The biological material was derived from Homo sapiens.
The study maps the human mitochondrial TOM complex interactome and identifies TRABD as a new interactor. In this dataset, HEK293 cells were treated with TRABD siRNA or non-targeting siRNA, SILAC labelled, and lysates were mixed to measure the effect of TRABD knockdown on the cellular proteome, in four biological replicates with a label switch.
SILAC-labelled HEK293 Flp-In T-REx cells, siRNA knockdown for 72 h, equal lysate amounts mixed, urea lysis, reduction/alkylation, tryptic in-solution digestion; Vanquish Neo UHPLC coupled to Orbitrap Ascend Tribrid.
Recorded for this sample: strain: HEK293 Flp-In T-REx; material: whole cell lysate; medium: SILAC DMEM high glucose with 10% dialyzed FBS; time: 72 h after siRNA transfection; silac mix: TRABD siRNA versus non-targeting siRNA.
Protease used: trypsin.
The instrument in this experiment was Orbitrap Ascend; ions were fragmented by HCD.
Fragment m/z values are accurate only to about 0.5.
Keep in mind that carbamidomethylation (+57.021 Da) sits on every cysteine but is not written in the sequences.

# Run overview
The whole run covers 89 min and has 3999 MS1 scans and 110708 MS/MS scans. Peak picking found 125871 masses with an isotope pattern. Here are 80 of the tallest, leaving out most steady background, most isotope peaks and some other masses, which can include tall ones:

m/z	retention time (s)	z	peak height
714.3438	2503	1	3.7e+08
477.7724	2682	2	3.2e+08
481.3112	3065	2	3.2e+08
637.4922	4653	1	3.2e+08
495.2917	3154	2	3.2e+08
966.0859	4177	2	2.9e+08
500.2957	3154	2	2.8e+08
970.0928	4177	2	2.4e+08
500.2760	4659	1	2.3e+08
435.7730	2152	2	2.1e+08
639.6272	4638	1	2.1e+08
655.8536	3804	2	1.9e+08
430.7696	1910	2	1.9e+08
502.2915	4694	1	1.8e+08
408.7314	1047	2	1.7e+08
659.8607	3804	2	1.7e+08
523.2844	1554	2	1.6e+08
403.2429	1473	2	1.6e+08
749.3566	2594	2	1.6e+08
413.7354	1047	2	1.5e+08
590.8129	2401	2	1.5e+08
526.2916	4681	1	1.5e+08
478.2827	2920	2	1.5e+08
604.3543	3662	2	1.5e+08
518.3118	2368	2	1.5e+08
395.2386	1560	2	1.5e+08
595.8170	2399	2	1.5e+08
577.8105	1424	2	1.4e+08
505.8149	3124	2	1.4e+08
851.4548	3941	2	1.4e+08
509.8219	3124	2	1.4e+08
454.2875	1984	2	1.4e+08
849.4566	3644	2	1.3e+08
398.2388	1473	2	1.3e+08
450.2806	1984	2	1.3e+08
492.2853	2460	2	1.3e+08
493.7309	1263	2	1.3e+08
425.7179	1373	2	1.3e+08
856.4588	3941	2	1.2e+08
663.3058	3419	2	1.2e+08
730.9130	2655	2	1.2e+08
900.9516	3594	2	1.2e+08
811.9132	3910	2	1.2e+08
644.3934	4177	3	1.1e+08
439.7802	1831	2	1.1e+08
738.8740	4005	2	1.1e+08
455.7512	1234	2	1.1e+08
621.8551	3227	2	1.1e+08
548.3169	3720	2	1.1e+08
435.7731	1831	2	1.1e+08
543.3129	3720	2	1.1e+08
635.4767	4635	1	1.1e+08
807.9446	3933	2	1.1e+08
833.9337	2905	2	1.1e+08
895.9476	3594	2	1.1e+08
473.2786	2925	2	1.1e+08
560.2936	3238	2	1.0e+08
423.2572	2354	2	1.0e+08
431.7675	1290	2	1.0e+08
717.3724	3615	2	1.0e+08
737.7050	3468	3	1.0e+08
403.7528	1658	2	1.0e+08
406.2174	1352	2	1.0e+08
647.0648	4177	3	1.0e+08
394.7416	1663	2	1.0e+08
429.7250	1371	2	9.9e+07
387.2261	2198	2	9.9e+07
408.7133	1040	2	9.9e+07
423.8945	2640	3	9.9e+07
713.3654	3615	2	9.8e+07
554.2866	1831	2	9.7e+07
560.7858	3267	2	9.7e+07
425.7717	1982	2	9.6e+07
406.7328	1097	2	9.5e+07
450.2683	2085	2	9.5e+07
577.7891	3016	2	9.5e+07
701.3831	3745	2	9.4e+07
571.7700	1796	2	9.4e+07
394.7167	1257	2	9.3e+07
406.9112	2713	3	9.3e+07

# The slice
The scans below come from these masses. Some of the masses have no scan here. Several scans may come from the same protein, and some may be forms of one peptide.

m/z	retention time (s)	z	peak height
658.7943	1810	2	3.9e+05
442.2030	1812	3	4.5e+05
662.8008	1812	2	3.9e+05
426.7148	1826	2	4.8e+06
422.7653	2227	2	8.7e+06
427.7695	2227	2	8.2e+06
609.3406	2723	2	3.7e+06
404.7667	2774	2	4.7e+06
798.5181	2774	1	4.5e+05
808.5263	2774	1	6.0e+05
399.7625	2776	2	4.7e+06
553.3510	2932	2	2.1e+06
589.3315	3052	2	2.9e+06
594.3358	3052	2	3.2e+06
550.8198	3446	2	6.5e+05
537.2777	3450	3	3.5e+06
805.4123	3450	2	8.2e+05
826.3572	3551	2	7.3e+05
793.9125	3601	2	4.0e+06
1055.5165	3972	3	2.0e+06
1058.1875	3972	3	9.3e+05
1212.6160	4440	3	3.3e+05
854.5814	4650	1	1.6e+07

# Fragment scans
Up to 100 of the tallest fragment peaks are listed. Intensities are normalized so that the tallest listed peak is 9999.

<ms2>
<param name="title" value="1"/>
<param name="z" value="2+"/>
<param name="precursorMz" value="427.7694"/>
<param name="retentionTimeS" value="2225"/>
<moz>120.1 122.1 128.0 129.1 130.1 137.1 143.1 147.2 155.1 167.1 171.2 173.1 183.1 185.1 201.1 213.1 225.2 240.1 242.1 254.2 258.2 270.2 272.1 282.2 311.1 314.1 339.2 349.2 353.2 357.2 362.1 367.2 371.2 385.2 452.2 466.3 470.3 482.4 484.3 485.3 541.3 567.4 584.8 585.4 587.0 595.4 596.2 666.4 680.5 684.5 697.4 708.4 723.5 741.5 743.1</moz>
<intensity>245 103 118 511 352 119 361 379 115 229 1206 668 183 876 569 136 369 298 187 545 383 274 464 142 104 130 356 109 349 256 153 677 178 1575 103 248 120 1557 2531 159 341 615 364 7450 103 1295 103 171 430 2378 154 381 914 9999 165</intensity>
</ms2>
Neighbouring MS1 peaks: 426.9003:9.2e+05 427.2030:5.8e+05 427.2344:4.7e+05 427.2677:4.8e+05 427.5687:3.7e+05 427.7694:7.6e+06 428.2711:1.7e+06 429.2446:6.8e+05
Peptide candidates:
- IGVTVLSR(+10) 0.75
- LGVTVLSR(+10) 0.20
Source protein: Carbonyl reductase [NADPH] 1 (CBR1, P16152) (or a close relative)
Marked peaks for the first candidate: 143.1 [a2] | 167.1 [y1-18] | 171.2 [b2] | 185.1 [y1] | 254.2 [y2-18] | 270.2 [b3] | 272.1 [y2] | 353.2 [b4-18] | 367.2 [y3-18] | 385.2 [y3] | 466.3 [y4-18] | 484.3 [y4] | 485.3 [y4 isotope] | 567.4 [y5-18] | 585.4 [y5] | 684.5 [y6] | 723.5 [y7-18] | 741.5 [y7]

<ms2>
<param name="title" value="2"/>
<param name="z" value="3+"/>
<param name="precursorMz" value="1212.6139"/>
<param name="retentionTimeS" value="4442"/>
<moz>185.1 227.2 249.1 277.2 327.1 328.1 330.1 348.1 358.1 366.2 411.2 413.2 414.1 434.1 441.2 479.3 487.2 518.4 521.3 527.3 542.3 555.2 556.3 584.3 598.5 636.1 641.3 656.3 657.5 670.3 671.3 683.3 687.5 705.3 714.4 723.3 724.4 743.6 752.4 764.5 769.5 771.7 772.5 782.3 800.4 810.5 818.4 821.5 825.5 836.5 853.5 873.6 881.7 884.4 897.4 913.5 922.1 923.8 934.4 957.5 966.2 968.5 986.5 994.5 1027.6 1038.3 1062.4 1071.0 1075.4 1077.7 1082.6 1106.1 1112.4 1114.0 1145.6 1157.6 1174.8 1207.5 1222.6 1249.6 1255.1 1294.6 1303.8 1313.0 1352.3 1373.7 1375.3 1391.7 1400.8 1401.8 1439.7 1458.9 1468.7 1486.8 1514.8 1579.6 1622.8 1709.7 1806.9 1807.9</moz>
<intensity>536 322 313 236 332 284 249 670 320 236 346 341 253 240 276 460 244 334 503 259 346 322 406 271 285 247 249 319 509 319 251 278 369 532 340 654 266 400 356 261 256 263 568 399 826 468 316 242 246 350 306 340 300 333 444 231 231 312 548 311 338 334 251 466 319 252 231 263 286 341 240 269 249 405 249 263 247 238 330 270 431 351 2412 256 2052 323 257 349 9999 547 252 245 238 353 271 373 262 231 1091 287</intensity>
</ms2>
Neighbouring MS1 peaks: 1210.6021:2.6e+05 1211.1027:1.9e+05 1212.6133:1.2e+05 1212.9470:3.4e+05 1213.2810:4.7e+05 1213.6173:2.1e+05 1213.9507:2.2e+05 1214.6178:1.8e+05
Peptide candidates:
- TTYLEDLPPPPEYELAPSK(+8)LEEEVDDVFLIR(+10) 0.99
Source protein: G-rich sequence factor 1 (GRSF1, Q12849)
Marked peaks: 366.2 [b3] | 411.2 [y3] | 479.3 [b4] | 657.5 [y5] | 705.3 [b6-18] | 723.3 [b6] | 724.4 [b6 isotope] | 772.5 [y6] | 818.4 [b7-18] | 836.5 [b7] | 986.5 [y8] | 1303.8 [y22^2+] | 1352.3 [y23^2+] | 1373.7 [y11] | 1375.3 [b24^2+] | 1400.8 [y24^2+] | 1486.8 [y12] | 1514.8 [y26^2+] | 1806.9 [y15] | 1807.9 [y15 isotope]

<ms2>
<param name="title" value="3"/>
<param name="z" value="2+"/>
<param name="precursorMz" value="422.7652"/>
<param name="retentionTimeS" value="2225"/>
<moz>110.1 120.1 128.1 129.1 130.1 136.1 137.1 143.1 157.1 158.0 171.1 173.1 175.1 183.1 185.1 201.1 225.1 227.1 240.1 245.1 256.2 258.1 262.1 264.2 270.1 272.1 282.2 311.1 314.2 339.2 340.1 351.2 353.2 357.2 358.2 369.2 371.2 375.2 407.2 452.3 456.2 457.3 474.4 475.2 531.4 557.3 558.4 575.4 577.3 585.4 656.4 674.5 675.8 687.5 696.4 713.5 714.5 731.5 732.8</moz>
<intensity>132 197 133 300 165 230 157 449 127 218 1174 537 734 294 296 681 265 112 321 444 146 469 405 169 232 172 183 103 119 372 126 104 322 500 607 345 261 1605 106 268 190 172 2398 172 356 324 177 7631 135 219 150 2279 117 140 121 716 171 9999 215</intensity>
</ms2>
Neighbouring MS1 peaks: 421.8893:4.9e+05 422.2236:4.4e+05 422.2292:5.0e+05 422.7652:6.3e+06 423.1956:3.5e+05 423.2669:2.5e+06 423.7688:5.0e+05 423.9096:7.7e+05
Peptide candidates:
- IGVTVLSR 0.65
- LGVTVLSR 0.30
Source protein: Carbonyl reductase [NADPH] 1 (CBR1, P16152) (or a close relative)
Marked peaks for the first candidate: 143.1 [a2] | 158.0 [y1-17] | 171.1 [b2] | 175.1 [y1] | 245.1 [y2-17] | 262.1 [y2] | 270.1 [b3] | 353.2 [b4-18] | 358.2 [y3-17] | 371.2 [b4] | 375.2 [y3] | 452.3 [b5-18] | 474.4 [y4] | 475.2 [y4 isotope] | 557.3 [y5-18] | 575.4 [y5] | 674.5 [y6] | 713.5 [y7-18] | 731.5 [y7]

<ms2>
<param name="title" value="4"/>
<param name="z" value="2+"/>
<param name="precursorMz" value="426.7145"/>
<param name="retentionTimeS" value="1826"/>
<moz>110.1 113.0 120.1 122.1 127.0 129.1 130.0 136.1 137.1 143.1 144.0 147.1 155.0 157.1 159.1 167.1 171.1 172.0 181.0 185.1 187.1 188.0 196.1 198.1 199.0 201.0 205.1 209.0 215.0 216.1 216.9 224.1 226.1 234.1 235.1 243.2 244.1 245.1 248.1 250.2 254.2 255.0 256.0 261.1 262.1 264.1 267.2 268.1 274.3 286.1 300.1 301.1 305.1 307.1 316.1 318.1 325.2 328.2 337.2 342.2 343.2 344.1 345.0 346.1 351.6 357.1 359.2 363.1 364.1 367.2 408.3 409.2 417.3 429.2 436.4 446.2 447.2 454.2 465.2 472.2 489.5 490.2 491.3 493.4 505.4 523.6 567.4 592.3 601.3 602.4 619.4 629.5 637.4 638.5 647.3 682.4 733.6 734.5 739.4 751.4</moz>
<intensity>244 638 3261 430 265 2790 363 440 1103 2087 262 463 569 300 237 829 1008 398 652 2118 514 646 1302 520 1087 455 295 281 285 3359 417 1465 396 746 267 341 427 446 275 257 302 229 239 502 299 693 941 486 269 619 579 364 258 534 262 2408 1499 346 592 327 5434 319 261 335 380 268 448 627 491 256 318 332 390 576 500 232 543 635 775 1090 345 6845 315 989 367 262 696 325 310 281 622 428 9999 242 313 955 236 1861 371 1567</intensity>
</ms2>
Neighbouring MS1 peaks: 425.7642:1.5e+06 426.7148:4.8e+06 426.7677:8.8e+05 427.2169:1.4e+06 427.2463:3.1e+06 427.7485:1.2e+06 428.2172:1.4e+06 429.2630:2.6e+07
Peptide candidates:
- TNFFGTR(+10) 0.99
Source protein: Carbonyl reductase [NADPH] 1 (CBR1, P16152)
Marked peaks: 120.1 [F immonium] | 167.1 [y1-18] | 185.1 [y1] | 198.1 [b2-18] | 199.0 [b2-17] | 216.1 [b2] | 286.1 [y2] | 325.2 [y3-18] | 343.2 [y3] | 363.1 [b3] | 472.2 [y4-18] | 490.2 [y4] | 491.3 [y4 isotope] | 619.4 [y5-18] | 637.4 [y5] | 638.5 [y5 isotope] | 751.4 [y6]

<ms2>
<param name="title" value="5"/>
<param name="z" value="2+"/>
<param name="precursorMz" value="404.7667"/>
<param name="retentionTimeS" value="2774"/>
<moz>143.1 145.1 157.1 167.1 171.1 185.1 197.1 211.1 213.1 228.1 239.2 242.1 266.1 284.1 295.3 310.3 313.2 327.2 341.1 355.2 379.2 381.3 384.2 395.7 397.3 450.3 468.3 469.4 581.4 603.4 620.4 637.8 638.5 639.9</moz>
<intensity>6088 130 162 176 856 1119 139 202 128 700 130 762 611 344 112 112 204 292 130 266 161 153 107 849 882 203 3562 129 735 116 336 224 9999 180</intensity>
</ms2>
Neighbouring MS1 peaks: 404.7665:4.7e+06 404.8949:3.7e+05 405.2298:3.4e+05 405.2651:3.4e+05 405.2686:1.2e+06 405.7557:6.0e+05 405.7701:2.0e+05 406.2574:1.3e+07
Peptide candidates:
- GIGLAIVR(+10) 0.99
Source protein: Carbonyl reductase [NADPH] 1 (CBR1, P16152)
Marked peaks: 143.1 [a2] | 171.1 [b2] | 185.1 [y1] | 211.1 [b3-17] | 228.1 [b3] | 266.1 [y2-18] | 284.1 [y2] | 313.2 [a4] | 395.7 [precursor-18^2+] | 397.3 [y3] | 450.3 [y4-18] | 468.3 [y4] | 469.4 [y4 isotope] | 581.4 [y5] | 620.4 [y6-18] | 638.5 [y6]

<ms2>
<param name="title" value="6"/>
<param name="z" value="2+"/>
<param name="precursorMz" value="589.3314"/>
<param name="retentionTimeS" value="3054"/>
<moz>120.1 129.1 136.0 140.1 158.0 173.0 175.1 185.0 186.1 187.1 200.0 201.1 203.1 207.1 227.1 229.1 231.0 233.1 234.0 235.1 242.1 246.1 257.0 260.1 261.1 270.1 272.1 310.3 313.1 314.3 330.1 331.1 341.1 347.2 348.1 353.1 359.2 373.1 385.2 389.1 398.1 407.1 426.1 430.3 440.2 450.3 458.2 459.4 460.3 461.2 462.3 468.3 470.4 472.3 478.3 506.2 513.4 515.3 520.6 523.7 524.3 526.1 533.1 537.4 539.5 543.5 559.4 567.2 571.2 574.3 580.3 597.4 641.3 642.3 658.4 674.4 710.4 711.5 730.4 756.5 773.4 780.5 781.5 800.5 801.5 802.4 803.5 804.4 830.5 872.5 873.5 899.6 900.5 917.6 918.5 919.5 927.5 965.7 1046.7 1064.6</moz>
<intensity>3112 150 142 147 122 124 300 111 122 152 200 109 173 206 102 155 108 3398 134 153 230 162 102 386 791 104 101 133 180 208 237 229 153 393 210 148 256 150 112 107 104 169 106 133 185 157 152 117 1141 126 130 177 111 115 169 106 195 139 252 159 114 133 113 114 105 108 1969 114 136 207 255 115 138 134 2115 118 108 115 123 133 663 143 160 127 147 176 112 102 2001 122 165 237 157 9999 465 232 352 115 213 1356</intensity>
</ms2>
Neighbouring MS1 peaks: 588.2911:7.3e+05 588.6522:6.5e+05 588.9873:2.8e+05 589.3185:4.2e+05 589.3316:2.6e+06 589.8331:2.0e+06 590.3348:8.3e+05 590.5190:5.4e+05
Peptide candidates:
- LFSGDVVLTAR 0.99
Source protein: Carbonyl reductase [NADPH] 1 (CBR1, P16152)
Marked peaks: 120.1 [F immonium] | 175.1 [y1] | 233.1 [a2] | 261.1 [b2] | 347.2 [y3] | 460.3 [y4] | 461.2 [y4 isotope] | 559.4 [y5] | 580.3 [precursor-18^2+] | 658.4 [y6] | 773.4 [y7] | 830.5 [y8] | 899.6 [y9-18] | 917.6 [y9] | 918.5 [y9 isotope] | 1046.7 [y10-18] | 1064.6 [y10]

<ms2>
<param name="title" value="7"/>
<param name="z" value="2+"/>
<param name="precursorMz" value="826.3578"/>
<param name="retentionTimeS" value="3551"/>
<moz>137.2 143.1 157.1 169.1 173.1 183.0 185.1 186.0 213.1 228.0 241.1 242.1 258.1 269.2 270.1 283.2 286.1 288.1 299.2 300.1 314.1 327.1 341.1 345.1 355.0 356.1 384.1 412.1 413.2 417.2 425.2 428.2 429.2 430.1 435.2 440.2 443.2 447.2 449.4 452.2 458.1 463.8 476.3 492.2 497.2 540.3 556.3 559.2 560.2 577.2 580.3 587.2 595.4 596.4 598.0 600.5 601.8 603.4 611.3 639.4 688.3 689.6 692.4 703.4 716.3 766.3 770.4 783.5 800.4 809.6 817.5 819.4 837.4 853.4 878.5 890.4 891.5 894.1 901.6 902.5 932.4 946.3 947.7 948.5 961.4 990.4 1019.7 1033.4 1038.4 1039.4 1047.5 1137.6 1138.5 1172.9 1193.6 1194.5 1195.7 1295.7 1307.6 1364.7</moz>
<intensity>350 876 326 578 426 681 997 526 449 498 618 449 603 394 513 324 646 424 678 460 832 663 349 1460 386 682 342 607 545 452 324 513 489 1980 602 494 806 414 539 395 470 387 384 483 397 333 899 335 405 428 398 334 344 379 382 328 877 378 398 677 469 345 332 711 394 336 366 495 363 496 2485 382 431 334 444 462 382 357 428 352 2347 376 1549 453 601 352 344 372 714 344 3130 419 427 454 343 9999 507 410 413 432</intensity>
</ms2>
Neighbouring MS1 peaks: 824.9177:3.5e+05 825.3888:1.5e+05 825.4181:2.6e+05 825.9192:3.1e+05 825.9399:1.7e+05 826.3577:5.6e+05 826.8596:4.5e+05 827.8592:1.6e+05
Peptide candidates:
- GDDGIFDDNFIEER(+10) 0.99
Source protein: Sorting nexin-3 (SNX3, O60493)
Marked peaks: 173.1 [b2] | 185.1 [y1] | 270.1 [b3-18] | 288.1 [b3] | 314.1 [y2] | 327.1 [b4-18] | 345.1 [b4] | 425.2 [y3-18] | 430.1 [a5] | 440.2 [b5-18] | 443.2 [y3] | 556.3 [y4] | 577.2 [a6] | 587.2 [b6-18] | 703.4 [y5] | 800.4 [y6-17] | 932.4 [y7] | 1047.5 [y8] | 1194.5 [y9] | 1195.7 [y9 isotope] | 1307.6 [y10]

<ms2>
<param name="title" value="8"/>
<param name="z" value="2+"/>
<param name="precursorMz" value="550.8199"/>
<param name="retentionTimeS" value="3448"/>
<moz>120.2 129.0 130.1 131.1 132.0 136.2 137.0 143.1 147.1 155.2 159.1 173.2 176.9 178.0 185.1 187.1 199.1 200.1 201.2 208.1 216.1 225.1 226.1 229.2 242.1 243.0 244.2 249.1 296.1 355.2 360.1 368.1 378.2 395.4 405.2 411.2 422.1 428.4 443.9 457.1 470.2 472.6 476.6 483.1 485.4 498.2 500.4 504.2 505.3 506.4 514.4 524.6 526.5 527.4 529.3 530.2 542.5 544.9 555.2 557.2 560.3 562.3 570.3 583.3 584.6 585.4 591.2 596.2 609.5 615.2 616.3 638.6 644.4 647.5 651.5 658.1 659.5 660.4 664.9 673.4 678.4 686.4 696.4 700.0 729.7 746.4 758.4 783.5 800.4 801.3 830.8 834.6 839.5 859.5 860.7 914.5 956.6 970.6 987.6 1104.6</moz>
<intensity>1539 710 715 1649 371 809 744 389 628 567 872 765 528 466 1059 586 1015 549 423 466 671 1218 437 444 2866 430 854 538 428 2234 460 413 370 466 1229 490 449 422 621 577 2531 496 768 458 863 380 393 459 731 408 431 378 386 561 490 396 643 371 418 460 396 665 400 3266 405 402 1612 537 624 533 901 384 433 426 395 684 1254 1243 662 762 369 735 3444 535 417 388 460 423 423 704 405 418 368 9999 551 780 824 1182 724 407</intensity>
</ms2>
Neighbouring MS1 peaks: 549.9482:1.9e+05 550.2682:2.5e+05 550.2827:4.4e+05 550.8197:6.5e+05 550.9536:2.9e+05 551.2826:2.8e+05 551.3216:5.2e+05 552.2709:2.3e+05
Peptide candidates:
- LQYLIDLGR(+10) 0.99
Source protein: Large ribosomal subunit protein uL15m (MRPL15, Q9P015)
Marked peaks: 136.2 [Y immonium] | 185.1 [y1] | 225.1 [b2-17 or y2-17] | 242.1 [y2 or b2] | 355.2 [y3] | 405.2 [b3] | 470.2 [y4] | 485.4 [y8-18^2+] | 583.3 [y5] | 678.4 [y6-18] | 696.4 [y6] | 746.4 [b6] | 859.5 [y7] | 860.7 [y7 isotope] | 987.6 [y8]

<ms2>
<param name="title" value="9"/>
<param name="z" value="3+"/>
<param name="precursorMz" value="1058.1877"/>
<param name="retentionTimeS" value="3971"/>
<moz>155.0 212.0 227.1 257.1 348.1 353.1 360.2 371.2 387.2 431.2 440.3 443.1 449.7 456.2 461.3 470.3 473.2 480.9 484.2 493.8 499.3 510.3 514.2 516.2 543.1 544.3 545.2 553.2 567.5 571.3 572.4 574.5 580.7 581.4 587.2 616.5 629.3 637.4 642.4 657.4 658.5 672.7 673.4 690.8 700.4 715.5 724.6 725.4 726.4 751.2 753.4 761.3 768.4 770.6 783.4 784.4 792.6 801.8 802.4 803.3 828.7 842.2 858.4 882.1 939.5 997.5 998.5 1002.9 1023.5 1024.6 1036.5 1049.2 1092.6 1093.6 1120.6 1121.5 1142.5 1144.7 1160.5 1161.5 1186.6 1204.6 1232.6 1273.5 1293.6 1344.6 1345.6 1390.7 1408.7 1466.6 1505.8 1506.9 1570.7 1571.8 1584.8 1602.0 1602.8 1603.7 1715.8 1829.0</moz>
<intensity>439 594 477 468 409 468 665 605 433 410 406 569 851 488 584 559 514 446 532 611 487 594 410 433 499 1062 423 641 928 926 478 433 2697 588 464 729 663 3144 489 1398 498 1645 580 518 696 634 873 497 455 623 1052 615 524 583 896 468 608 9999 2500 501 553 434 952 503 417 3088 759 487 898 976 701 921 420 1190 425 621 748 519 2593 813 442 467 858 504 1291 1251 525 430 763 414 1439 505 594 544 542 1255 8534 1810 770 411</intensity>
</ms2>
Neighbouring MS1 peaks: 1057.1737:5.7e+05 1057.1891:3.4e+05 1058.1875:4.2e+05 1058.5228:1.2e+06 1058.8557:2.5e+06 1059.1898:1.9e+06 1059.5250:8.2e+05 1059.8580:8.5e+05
Peptide candidates:
- SPEEGAETPVYLALLPPDAEGPHGQFVSEK(+8) 0.95
Source protein: Carbonyl reductase [NADPH] 1 (CBR1, P16152)
Marked peaks: 371.2 [y3] | 443.1 [b4] | 449.7 [b9^2+] | 470.3 [y4] | 553.2 [b6-18] | 571.3 [b6] | 580.7 [b11^2+] | 637.4 [b12^2+] | 700.4 [b7] | 753.4 [y14^2+ or y21-18^3+] | 783.4 [b8-18] | 801.8 [y15^2+] | 802.4 [y7] | 803.3 [y7 isotope] | 858.4 [y16^2+] | 939.5 [y8] | 997.5 [b10] | 998.5 [b10 isotope] | 1023.5 [y29-18^3+ or y29-17^3+] | 1036.5 [y9] | 1093.6 [y10] | 1142.5 [b11-18] | 1160.5 [b11] | 1161.5 [b11 isotope] | 1204.6 [y11-18] | 1273.5 [b12] | 1293.6 [y12] | 1344.6 [b13] | 1345.6 [b13 isotope] | 1390.7 [y13-18] | 1408.7 [y13] | 1505.8 [y14] | 1506.9 [y14 isotope] | 1602.8 [y15] | 1603.7 [y15 isotope] | 1715.8 [y16] | 1829.0 [y17]

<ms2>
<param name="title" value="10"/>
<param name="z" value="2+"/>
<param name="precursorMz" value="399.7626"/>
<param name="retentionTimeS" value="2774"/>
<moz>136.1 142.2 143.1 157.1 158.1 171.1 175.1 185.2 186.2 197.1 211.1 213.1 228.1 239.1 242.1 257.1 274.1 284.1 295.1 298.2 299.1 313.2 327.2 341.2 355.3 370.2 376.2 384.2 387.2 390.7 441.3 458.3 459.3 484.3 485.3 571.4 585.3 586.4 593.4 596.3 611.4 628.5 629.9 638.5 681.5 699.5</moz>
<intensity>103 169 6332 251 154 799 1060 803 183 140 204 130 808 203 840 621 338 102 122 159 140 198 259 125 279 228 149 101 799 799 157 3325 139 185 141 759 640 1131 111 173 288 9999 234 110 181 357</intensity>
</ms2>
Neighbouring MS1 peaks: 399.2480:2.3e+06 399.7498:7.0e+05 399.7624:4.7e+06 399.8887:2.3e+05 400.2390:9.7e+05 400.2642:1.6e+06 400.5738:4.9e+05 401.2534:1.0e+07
Compared with scan 5, the neutral mass is about 10.01 Da lighter. The peaks in common include scan 5's b2 and b3. Shifted by that mass: that scan's y1 to 175.1, y2 to 274.1, y3 to 387.2, y4 to 458.3, y5 to 571.4.
Peptide candidates:
- GIGLAIVR 0.99
Source protein: Carbonyl reductase [NADPH] 1 (CBR1, P16152)
Marked peaks: 143.1 [a2] | 157.1 [y1-18] | 171.1 [b2] | 175.1 [y1] | 211.1 [b3-17] | 228.1 [b3] | 257.1 [y2-17] | 274.1 [y2] | 370.2 [y3-17] | 387.2 [y3] | 390.7 [precursor-18^2+] | 458.3 [y4] | 459.3 [y4 isotope] | 571.4 [y5] | 611.4 [y6-17] | 628.5 [y6]

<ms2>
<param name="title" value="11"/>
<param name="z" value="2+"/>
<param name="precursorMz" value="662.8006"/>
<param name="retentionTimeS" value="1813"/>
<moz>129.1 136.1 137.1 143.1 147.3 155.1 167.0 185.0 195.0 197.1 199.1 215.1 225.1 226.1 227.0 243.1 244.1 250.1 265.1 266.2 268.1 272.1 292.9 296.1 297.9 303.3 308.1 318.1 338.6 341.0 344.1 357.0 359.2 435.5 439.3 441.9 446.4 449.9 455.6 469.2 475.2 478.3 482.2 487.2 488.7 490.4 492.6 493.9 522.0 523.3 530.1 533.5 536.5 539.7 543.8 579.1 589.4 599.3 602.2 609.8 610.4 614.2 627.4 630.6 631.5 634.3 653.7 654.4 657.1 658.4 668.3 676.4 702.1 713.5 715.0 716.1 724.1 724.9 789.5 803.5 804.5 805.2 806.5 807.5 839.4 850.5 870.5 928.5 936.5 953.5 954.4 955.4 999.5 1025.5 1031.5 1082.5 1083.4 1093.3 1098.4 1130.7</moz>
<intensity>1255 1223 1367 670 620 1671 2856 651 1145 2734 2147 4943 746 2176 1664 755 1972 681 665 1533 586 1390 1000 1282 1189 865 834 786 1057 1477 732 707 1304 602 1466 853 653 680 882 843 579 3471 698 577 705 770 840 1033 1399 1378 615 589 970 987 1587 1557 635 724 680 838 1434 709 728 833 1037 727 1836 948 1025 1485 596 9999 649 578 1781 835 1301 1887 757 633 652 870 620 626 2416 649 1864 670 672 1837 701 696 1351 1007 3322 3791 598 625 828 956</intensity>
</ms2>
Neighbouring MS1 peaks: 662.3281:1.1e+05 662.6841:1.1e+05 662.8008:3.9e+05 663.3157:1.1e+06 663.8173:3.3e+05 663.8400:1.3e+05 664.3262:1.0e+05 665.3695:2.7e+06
Peptide candidates:
- EIENYPTCYK(+8) 0.99
Source protein: Gamma-soluble NSF attachment protein (NAPG, Q99747)
Marked peaks: 136.1 [Y immonium] | 137.1 [y1-18] | 155.1 [y1] | 215.1 [a2] | 225.1 [b2-18] | 243.1 [b2] | 318.1 [y2] | 344.1 [a3] | 469.2 [b4-17] | 478.3 [y3] | 579.1 [y4] | 653.7 [precursor-18^2+] | 658.4 [y5-18] | 676.4 [y5] | 839.4 [y6] | 936.5 [y7-17] | 953.5 [y7] | 954.4 [y7 isotope] | 1082.5 [y8] | 1083.4 [y8 isotope]

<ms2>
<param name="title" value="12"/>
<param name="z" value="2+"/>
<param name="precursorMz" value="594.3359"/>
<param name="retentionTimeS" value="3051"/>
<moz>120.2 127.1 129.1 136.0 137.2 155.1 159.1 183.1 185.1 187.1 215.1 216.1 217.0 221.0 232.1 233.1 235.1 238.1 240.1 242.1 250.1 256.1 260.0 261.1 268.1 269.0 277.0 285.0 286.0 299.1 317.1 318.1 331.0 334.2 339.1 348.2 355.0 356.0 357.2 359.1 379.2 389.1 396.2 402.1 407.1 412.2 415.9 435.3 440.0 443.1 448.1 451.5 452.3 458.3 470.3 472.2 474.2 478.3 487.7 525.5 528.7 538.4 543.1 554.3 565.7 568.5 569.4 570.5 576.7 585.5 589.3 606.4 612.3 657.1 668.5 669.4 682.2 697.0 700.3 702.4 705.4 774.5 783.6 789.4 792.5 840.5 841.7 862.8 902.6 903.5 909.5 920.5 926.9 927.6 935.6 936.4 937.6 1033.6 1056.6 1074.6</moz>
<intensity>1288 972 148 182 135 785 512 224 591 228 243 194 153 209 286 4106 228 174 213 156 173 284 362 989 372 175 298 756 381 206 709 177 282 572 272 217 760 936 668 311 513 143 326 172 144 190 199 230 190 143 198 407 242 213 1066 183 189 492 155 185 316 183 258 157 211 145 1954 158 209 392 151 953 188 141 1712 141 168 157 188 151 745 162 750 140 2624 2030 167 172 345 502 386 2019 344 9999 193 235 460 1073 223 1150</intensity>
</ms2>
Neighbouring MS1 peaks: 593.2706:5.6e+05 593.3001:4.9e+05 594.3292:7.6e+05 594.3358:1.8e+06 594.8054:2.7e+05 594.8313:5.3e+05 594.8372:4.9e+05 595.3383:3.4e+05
Relative to scan 6, the neutral mass is about 10.01 Da heavier. Recurring here: scan 6's b2. Moved by the same mass: that scan's y1 to 185.1, y4 to 470.3, y5 to 569.4, y6 to 668.5, y7 to 783.6.
Peptide candidates:
- LFSGDVVLTAR(+10) 0.99
Source protein: Carbonyl reductase [NADPH] 1 (CBR1, P16152)
Marked peaks: 120.2 [F immonium] | 185.1 [y1] | 233.1 [a2] | 256.1 [y2] | 261.1 [b2] | 339.1 [y3-18] | 348.2 [b3] | 470.3 [y4] | 569.4 [y5] | 570.5 [y5 isotope] | 585.5 [precursor-18^2+] | 668.5 [y6] | 669.4 [y6 isotope] | 783.6 [y7] | 840.5 [y8] | 841.7 [y8 isotope] | 909.5 [y9-18] | 927.6 [y9] | 1056.6 [y10-18] | 1074.6 [y10]

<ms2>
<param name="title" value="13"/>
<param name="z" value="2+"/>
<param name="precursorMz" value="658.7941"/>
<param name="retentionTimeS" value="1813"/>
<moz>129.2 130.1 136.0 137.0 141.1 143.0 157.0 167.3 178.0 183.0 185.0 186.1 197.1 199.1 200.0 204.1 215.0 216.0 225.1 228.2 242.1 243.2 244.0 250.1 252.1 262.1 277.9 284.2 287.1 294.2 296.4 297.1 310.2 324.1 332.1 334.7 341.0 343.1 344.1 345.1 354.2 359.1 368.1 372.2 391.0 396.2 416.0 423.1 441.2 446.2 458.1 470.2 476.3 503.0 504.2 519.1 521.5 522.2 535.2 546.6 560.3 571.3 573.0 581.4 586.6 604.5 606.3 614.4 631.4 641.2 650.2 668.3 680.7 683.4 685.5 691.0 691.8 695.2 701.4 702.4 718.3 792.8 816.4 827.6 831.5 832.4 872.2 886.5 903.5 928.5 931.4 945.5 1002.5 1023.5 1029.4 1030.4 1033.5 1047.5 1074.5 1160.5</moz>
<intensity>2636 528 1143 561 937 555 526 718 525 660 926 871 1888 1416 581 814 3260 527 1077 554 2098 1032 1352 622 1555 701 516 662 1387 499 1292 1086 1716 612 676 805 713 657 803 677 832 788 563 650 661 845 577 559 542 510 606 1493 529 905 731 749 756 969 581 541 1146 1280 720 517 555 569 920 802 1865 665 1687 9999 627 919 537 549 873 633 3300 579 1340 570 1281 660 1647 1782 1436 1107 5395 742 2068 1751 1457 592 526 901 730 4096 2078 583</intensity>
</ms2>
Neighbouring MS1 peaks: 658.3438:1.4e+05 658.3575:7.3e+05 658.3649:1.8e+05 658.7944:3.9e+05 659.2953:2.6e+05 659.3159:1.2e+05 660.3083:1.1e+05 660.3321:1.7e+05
Compared with scan 11, the neutral mass is about 8.01 Da lighter. Shared peaks include scan 11's b2. Moved by the same mass: that scan's y2 to 310.2, y3 to 470.2, y4 to 571.3, y5 to 668.3, y6 to 831.5.
Peptide candidates:
- EIENYPTCYK 0.99
Source protein: Gamma-soluble NSF attachment protein (NAPG, Q99747)
Marked peaks: 129.2 [y1-18] | 136.0 [Y immonium] | 215.0 [a2] | 225.1 [b2-18] | 243.2 [b2] | 310.2 [y2] | 334.7 [y5^2+] | 354.2 [b3-18] | 372.2 [b3] | 470.2 [y3] | 571.3 [y4] | 668.3 [y5] | 718.3 [a6] | 831.5 [y6] | 928.5 [y7-17] | 945.5 [y7] | 1074.5 [y8]

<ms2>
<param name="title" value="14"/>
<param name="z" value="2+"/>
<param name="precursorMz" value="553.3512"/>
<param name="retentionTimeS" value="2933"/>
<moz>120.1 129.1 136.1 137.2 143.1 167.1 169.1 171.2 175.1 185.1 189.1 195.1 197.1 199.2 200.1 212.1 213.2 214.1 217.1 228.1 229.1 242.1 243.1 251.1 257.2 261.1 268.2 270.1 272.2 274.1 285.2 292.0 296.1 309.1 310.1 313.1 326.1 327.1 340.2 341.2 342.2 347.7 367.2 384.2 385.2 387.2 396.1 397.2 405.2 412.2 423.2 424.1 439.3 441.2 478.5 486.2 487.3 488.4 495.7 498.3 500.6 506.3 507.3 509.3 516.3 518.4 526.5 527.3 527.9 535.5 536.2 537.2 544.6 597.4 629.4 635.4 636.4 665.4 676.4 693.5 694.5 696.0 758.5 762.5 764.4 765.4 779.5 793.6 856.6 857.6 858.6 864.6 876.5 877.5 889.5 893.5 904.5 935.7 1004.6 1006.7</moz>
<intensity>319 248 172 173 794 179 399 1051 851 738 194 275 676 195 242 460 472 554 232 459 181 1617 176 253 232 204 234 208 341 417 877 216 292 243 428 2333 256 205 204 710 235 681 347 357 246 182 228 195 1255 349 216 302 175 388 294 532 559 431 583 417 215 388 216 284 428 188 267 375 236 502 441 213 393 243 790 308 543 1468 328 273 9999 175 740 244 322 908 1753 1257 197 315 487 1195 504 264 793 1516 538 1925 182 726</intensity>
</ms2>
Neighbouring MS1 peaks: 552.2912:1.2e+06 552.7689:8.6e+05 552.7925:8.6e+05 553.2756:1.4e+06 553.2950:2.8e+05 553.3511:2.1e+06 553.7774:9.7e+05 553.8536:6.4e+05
Peptide candidates:
- VAAAVPVIISR(+10) 0.99
Source protein: Dr1-associated corepressor (DRAP1, Q14919)
Marked peaks: 143.1 [a2] | 167.1 [y1-18] | 171.2 [b2] | 185.1 [y1] | 242.1 [b3] | 272.2 [y2] | 285.2 [a4] | 313.1 [b4] | 509.3 [b6] | 597.4 [y5] | 694.5 [y6] | 793.6 [y7] | 864.6 [y8] | 893.5 [a10] | 935.7 [y9] | 1006.7 [y10]

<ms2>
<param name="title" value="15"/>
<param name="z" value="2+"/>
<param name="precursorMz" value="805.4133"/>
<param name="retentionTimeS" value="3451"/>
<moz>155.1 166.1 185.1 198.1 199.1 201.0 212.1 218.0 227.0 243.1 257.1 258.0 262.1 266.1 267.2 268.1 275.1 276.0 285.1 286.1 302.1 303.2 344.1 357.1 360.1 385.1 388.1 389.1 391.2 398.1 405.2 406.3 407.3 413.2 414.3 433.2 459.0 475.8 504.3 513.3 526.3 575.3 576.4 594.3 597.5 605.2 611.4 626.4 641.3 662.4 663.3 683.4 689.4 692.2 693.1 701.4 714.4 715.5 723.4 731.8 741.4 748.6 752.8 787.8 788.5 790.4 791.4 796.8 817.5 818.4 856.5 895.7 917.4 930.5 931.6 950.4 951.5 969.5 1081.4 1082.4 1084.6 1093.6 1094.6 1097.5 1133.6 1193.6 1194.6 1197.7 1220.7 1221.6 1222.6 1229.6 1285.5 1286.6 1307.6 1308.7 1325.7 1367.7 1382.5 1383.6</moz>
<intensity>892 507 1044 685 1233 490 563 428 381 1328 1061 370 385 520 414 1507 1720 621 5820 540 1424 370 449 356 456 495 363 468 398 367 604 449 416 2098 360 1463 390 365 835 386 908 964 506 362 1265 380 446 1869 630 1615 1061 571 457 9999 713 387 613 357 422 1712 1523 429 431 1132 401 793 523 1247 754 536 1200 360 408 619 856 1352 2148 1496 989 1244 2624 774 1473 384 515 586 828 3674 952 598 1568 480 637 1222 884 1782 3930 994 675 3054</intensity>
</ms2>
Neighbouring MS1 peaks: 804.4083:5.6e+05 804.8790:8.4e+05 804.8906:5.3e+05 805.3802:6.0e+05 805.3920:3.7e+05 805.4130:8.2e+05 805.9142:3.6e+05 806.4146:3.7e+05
Peptide candidates:
- FHQLDIDDLQSIR(+10) 0.99
Source protein: Carbonyl reductase [NADPH] 1 (CBR1, P16152) (or a close relative)
Marked peaks: 185.1 [y1] | 257.1 [a2] | 268.1 [b2-17] | 285.1 [b2] | 413.2 [b3] | 414.3 [b3 isotope] | 513.3 [y4] | 526.3 [b4] | 626.4 [y5] | 641.3 [b5] | 723.4 [y6-18] | 731.8 [y12^2+] | 741.4 [y6] | 856.5 [y7] | 951.5 [y8-18] | 969.5 [y8] | 1084.6 [y9] | 1097.5 [b9] | 1197.7 [y10] | 1307.6 [y11-18] | 1308.7 [y11-17] | 1325.7 [y11]

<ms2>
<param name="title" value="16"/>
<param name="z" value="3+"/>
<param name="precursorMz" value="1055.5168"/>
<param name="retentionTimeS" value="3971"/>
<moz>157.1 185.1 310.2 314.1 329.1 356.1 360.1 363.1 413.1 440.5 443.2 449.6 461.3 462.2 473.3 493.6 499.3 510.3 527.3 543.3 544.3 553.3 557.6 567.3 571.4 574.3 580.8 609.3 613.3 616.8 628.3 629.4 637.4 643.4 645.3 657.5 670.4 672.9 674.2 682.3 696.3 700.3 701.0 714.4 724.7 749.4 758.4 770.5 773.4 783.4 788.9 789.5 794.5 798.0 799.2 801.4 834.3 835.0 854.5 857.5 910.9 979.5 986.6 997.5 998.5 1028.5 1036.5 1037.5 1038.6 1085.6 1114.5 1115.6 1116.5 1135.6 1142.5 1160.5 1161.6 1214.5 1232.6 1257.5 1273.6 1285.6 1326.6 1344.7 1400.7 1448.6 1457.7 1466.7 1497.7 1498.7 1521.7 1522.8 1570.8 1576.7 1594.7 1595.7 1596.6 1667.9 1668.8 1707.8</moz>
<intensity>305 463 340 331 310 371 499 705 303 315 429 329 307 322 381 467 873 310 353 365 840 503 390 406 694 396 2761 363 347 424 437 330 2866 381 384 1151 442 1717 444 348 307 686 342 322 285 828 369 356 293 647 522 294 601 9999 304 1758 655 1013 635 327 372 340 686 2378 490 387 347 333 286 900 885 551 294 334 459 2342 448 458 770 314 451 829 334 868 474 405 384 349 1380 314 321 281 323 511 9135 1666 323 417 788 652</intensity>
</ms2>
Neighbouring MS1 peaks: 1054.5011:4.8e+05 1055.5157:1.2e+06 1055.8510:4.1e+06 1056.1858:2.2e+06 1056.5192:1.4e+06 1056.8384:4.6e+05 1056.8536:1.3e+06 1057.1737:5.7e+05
Compared with scan 9, the neutral mass is about 8.01 Da lighter. Shared peaks include scan 9's b6, b7, b10, b11, b11^2+, b12, b12^2+ and b13. Moved by the same mass: scan 9's y4 to 462.2, y7 to 794.5, y9 to 1028.5, y10 to 1085.6, y12 to 1285.6.
Peptide candidates:
- SPEEGAETPVYLALLPPDAEGPHGQFVSEK 0.98
Source protein: Carbonyl reductase [NADPH] 1 (CBR1, P16152)
Marked peaks: 157.1 [a2] | 185.1 [b2] | 314.1 [b3] | 443.2 [b4] | 462.2 [y4] | 499.3 [b10^2+] | 553.3 [b6-18] | 571.4 [b6] | 580.8 [b11^2+] | 609.3 [y5] | 637.4 [b12^2+] | 672.9 [b13^2+] | 682.3 [b7-18] | 700.3 [b7] | 749.4 [y14^2+] | 783.4 [b8-18] | 794.5 [y7] | 798.0 [y15^2+] | 801.4 [b8] | 854.5 [y16^2+] | 979.5 [b10-18] | 997.5 [b10] | 998.5 [b10 isotope] | 1028.5 [y9] | 1085.6 [y10] | 1142.5 [b11-18] | 1160.5 [b11] | 1161.6 [b11 isotope] | 1273.6 [b12] | 1285.6 [y12] | 1326.6 [b13-18] | 1344.7 [b13] | 1400.7 [y13] | 1457.7 [b14] | 1497.7 [y14] | 1498.7 [y14 isotope] | 1570.8 [b15] | 1594.7 [y15] | 1595.7 [y15 isotope] | 1667.9 [b16] | 1707.8 [y16]

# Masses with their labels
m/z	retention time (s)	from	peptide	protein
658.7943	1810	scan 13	EIENYPTCYK	NAPG
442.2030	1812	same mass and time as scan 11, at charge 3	EIENYPTCYK(+8)	NAPG
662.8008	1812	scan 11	EIENYPTCYK(+8)	NAPG
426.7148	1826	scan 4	TNFFGTR(+10)	CBR1
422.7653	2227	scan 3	IGVTVLSR (I or L uncertain)	CBR1 (or a close relative)
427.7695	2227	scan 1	IGVTVLSR(+10) (I or L uncertain)	CBR1 (or a close relative)
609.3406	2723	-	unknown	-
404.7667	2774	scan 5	GIGLAIVR(+10)	CBR1
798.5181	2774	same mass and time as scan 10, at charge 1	GIGLAIVR	CBR1
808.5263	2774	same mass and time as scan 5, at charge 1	GIGLAIVR(+10)	CBR1
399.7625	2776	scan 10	GIGLAIVR	CBR1
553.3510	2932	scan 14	VAAAVPVIISR(+10)	DRAP1
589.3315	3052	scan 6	LFSGDVVLTAR	CBR1
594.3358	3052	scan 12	LFSGDVVLTAR(+10)	CBR1
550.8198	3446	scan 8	LQYLIDLGR(+10)	MRPL15
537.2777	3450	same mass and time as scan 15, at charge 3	FHQLDIDDLQSIR(+10)	CBR1 (or a close relative)
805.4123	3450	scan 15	FHQLDIDDLQSIR(+10)	CBR1 (or a close relative)
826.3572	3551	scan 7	GDDGIFDDNFIEER(+10)	SNX3
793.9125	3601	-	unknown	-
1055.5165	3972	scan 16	SPEEGAETPVYLALLPPDAEGPHGQFVSEK	CBR1
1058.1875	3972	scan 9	SPEEGAETPVYLALLPPDAEGPHGQFVSEK(+8)	CBR1
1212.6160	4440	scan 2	TTYLEDLPPPPEYELAPSK(+8)LEEEVDDVFLIR(+10)	GRSF1
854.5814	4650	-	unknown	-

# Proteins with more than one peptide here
- Scans 1, 3, 4, 5, 6, 9, 10, 12, 15 and 16: 6 peptides of Carbonyl reductase [NADPH] 1 (CBR1, P16152). These scans cover residues 16-23, 28-38, 59-71, 113-119, 199-206 and 243-272 of its 277 residues. 2 of the peptides could also come from a close relative.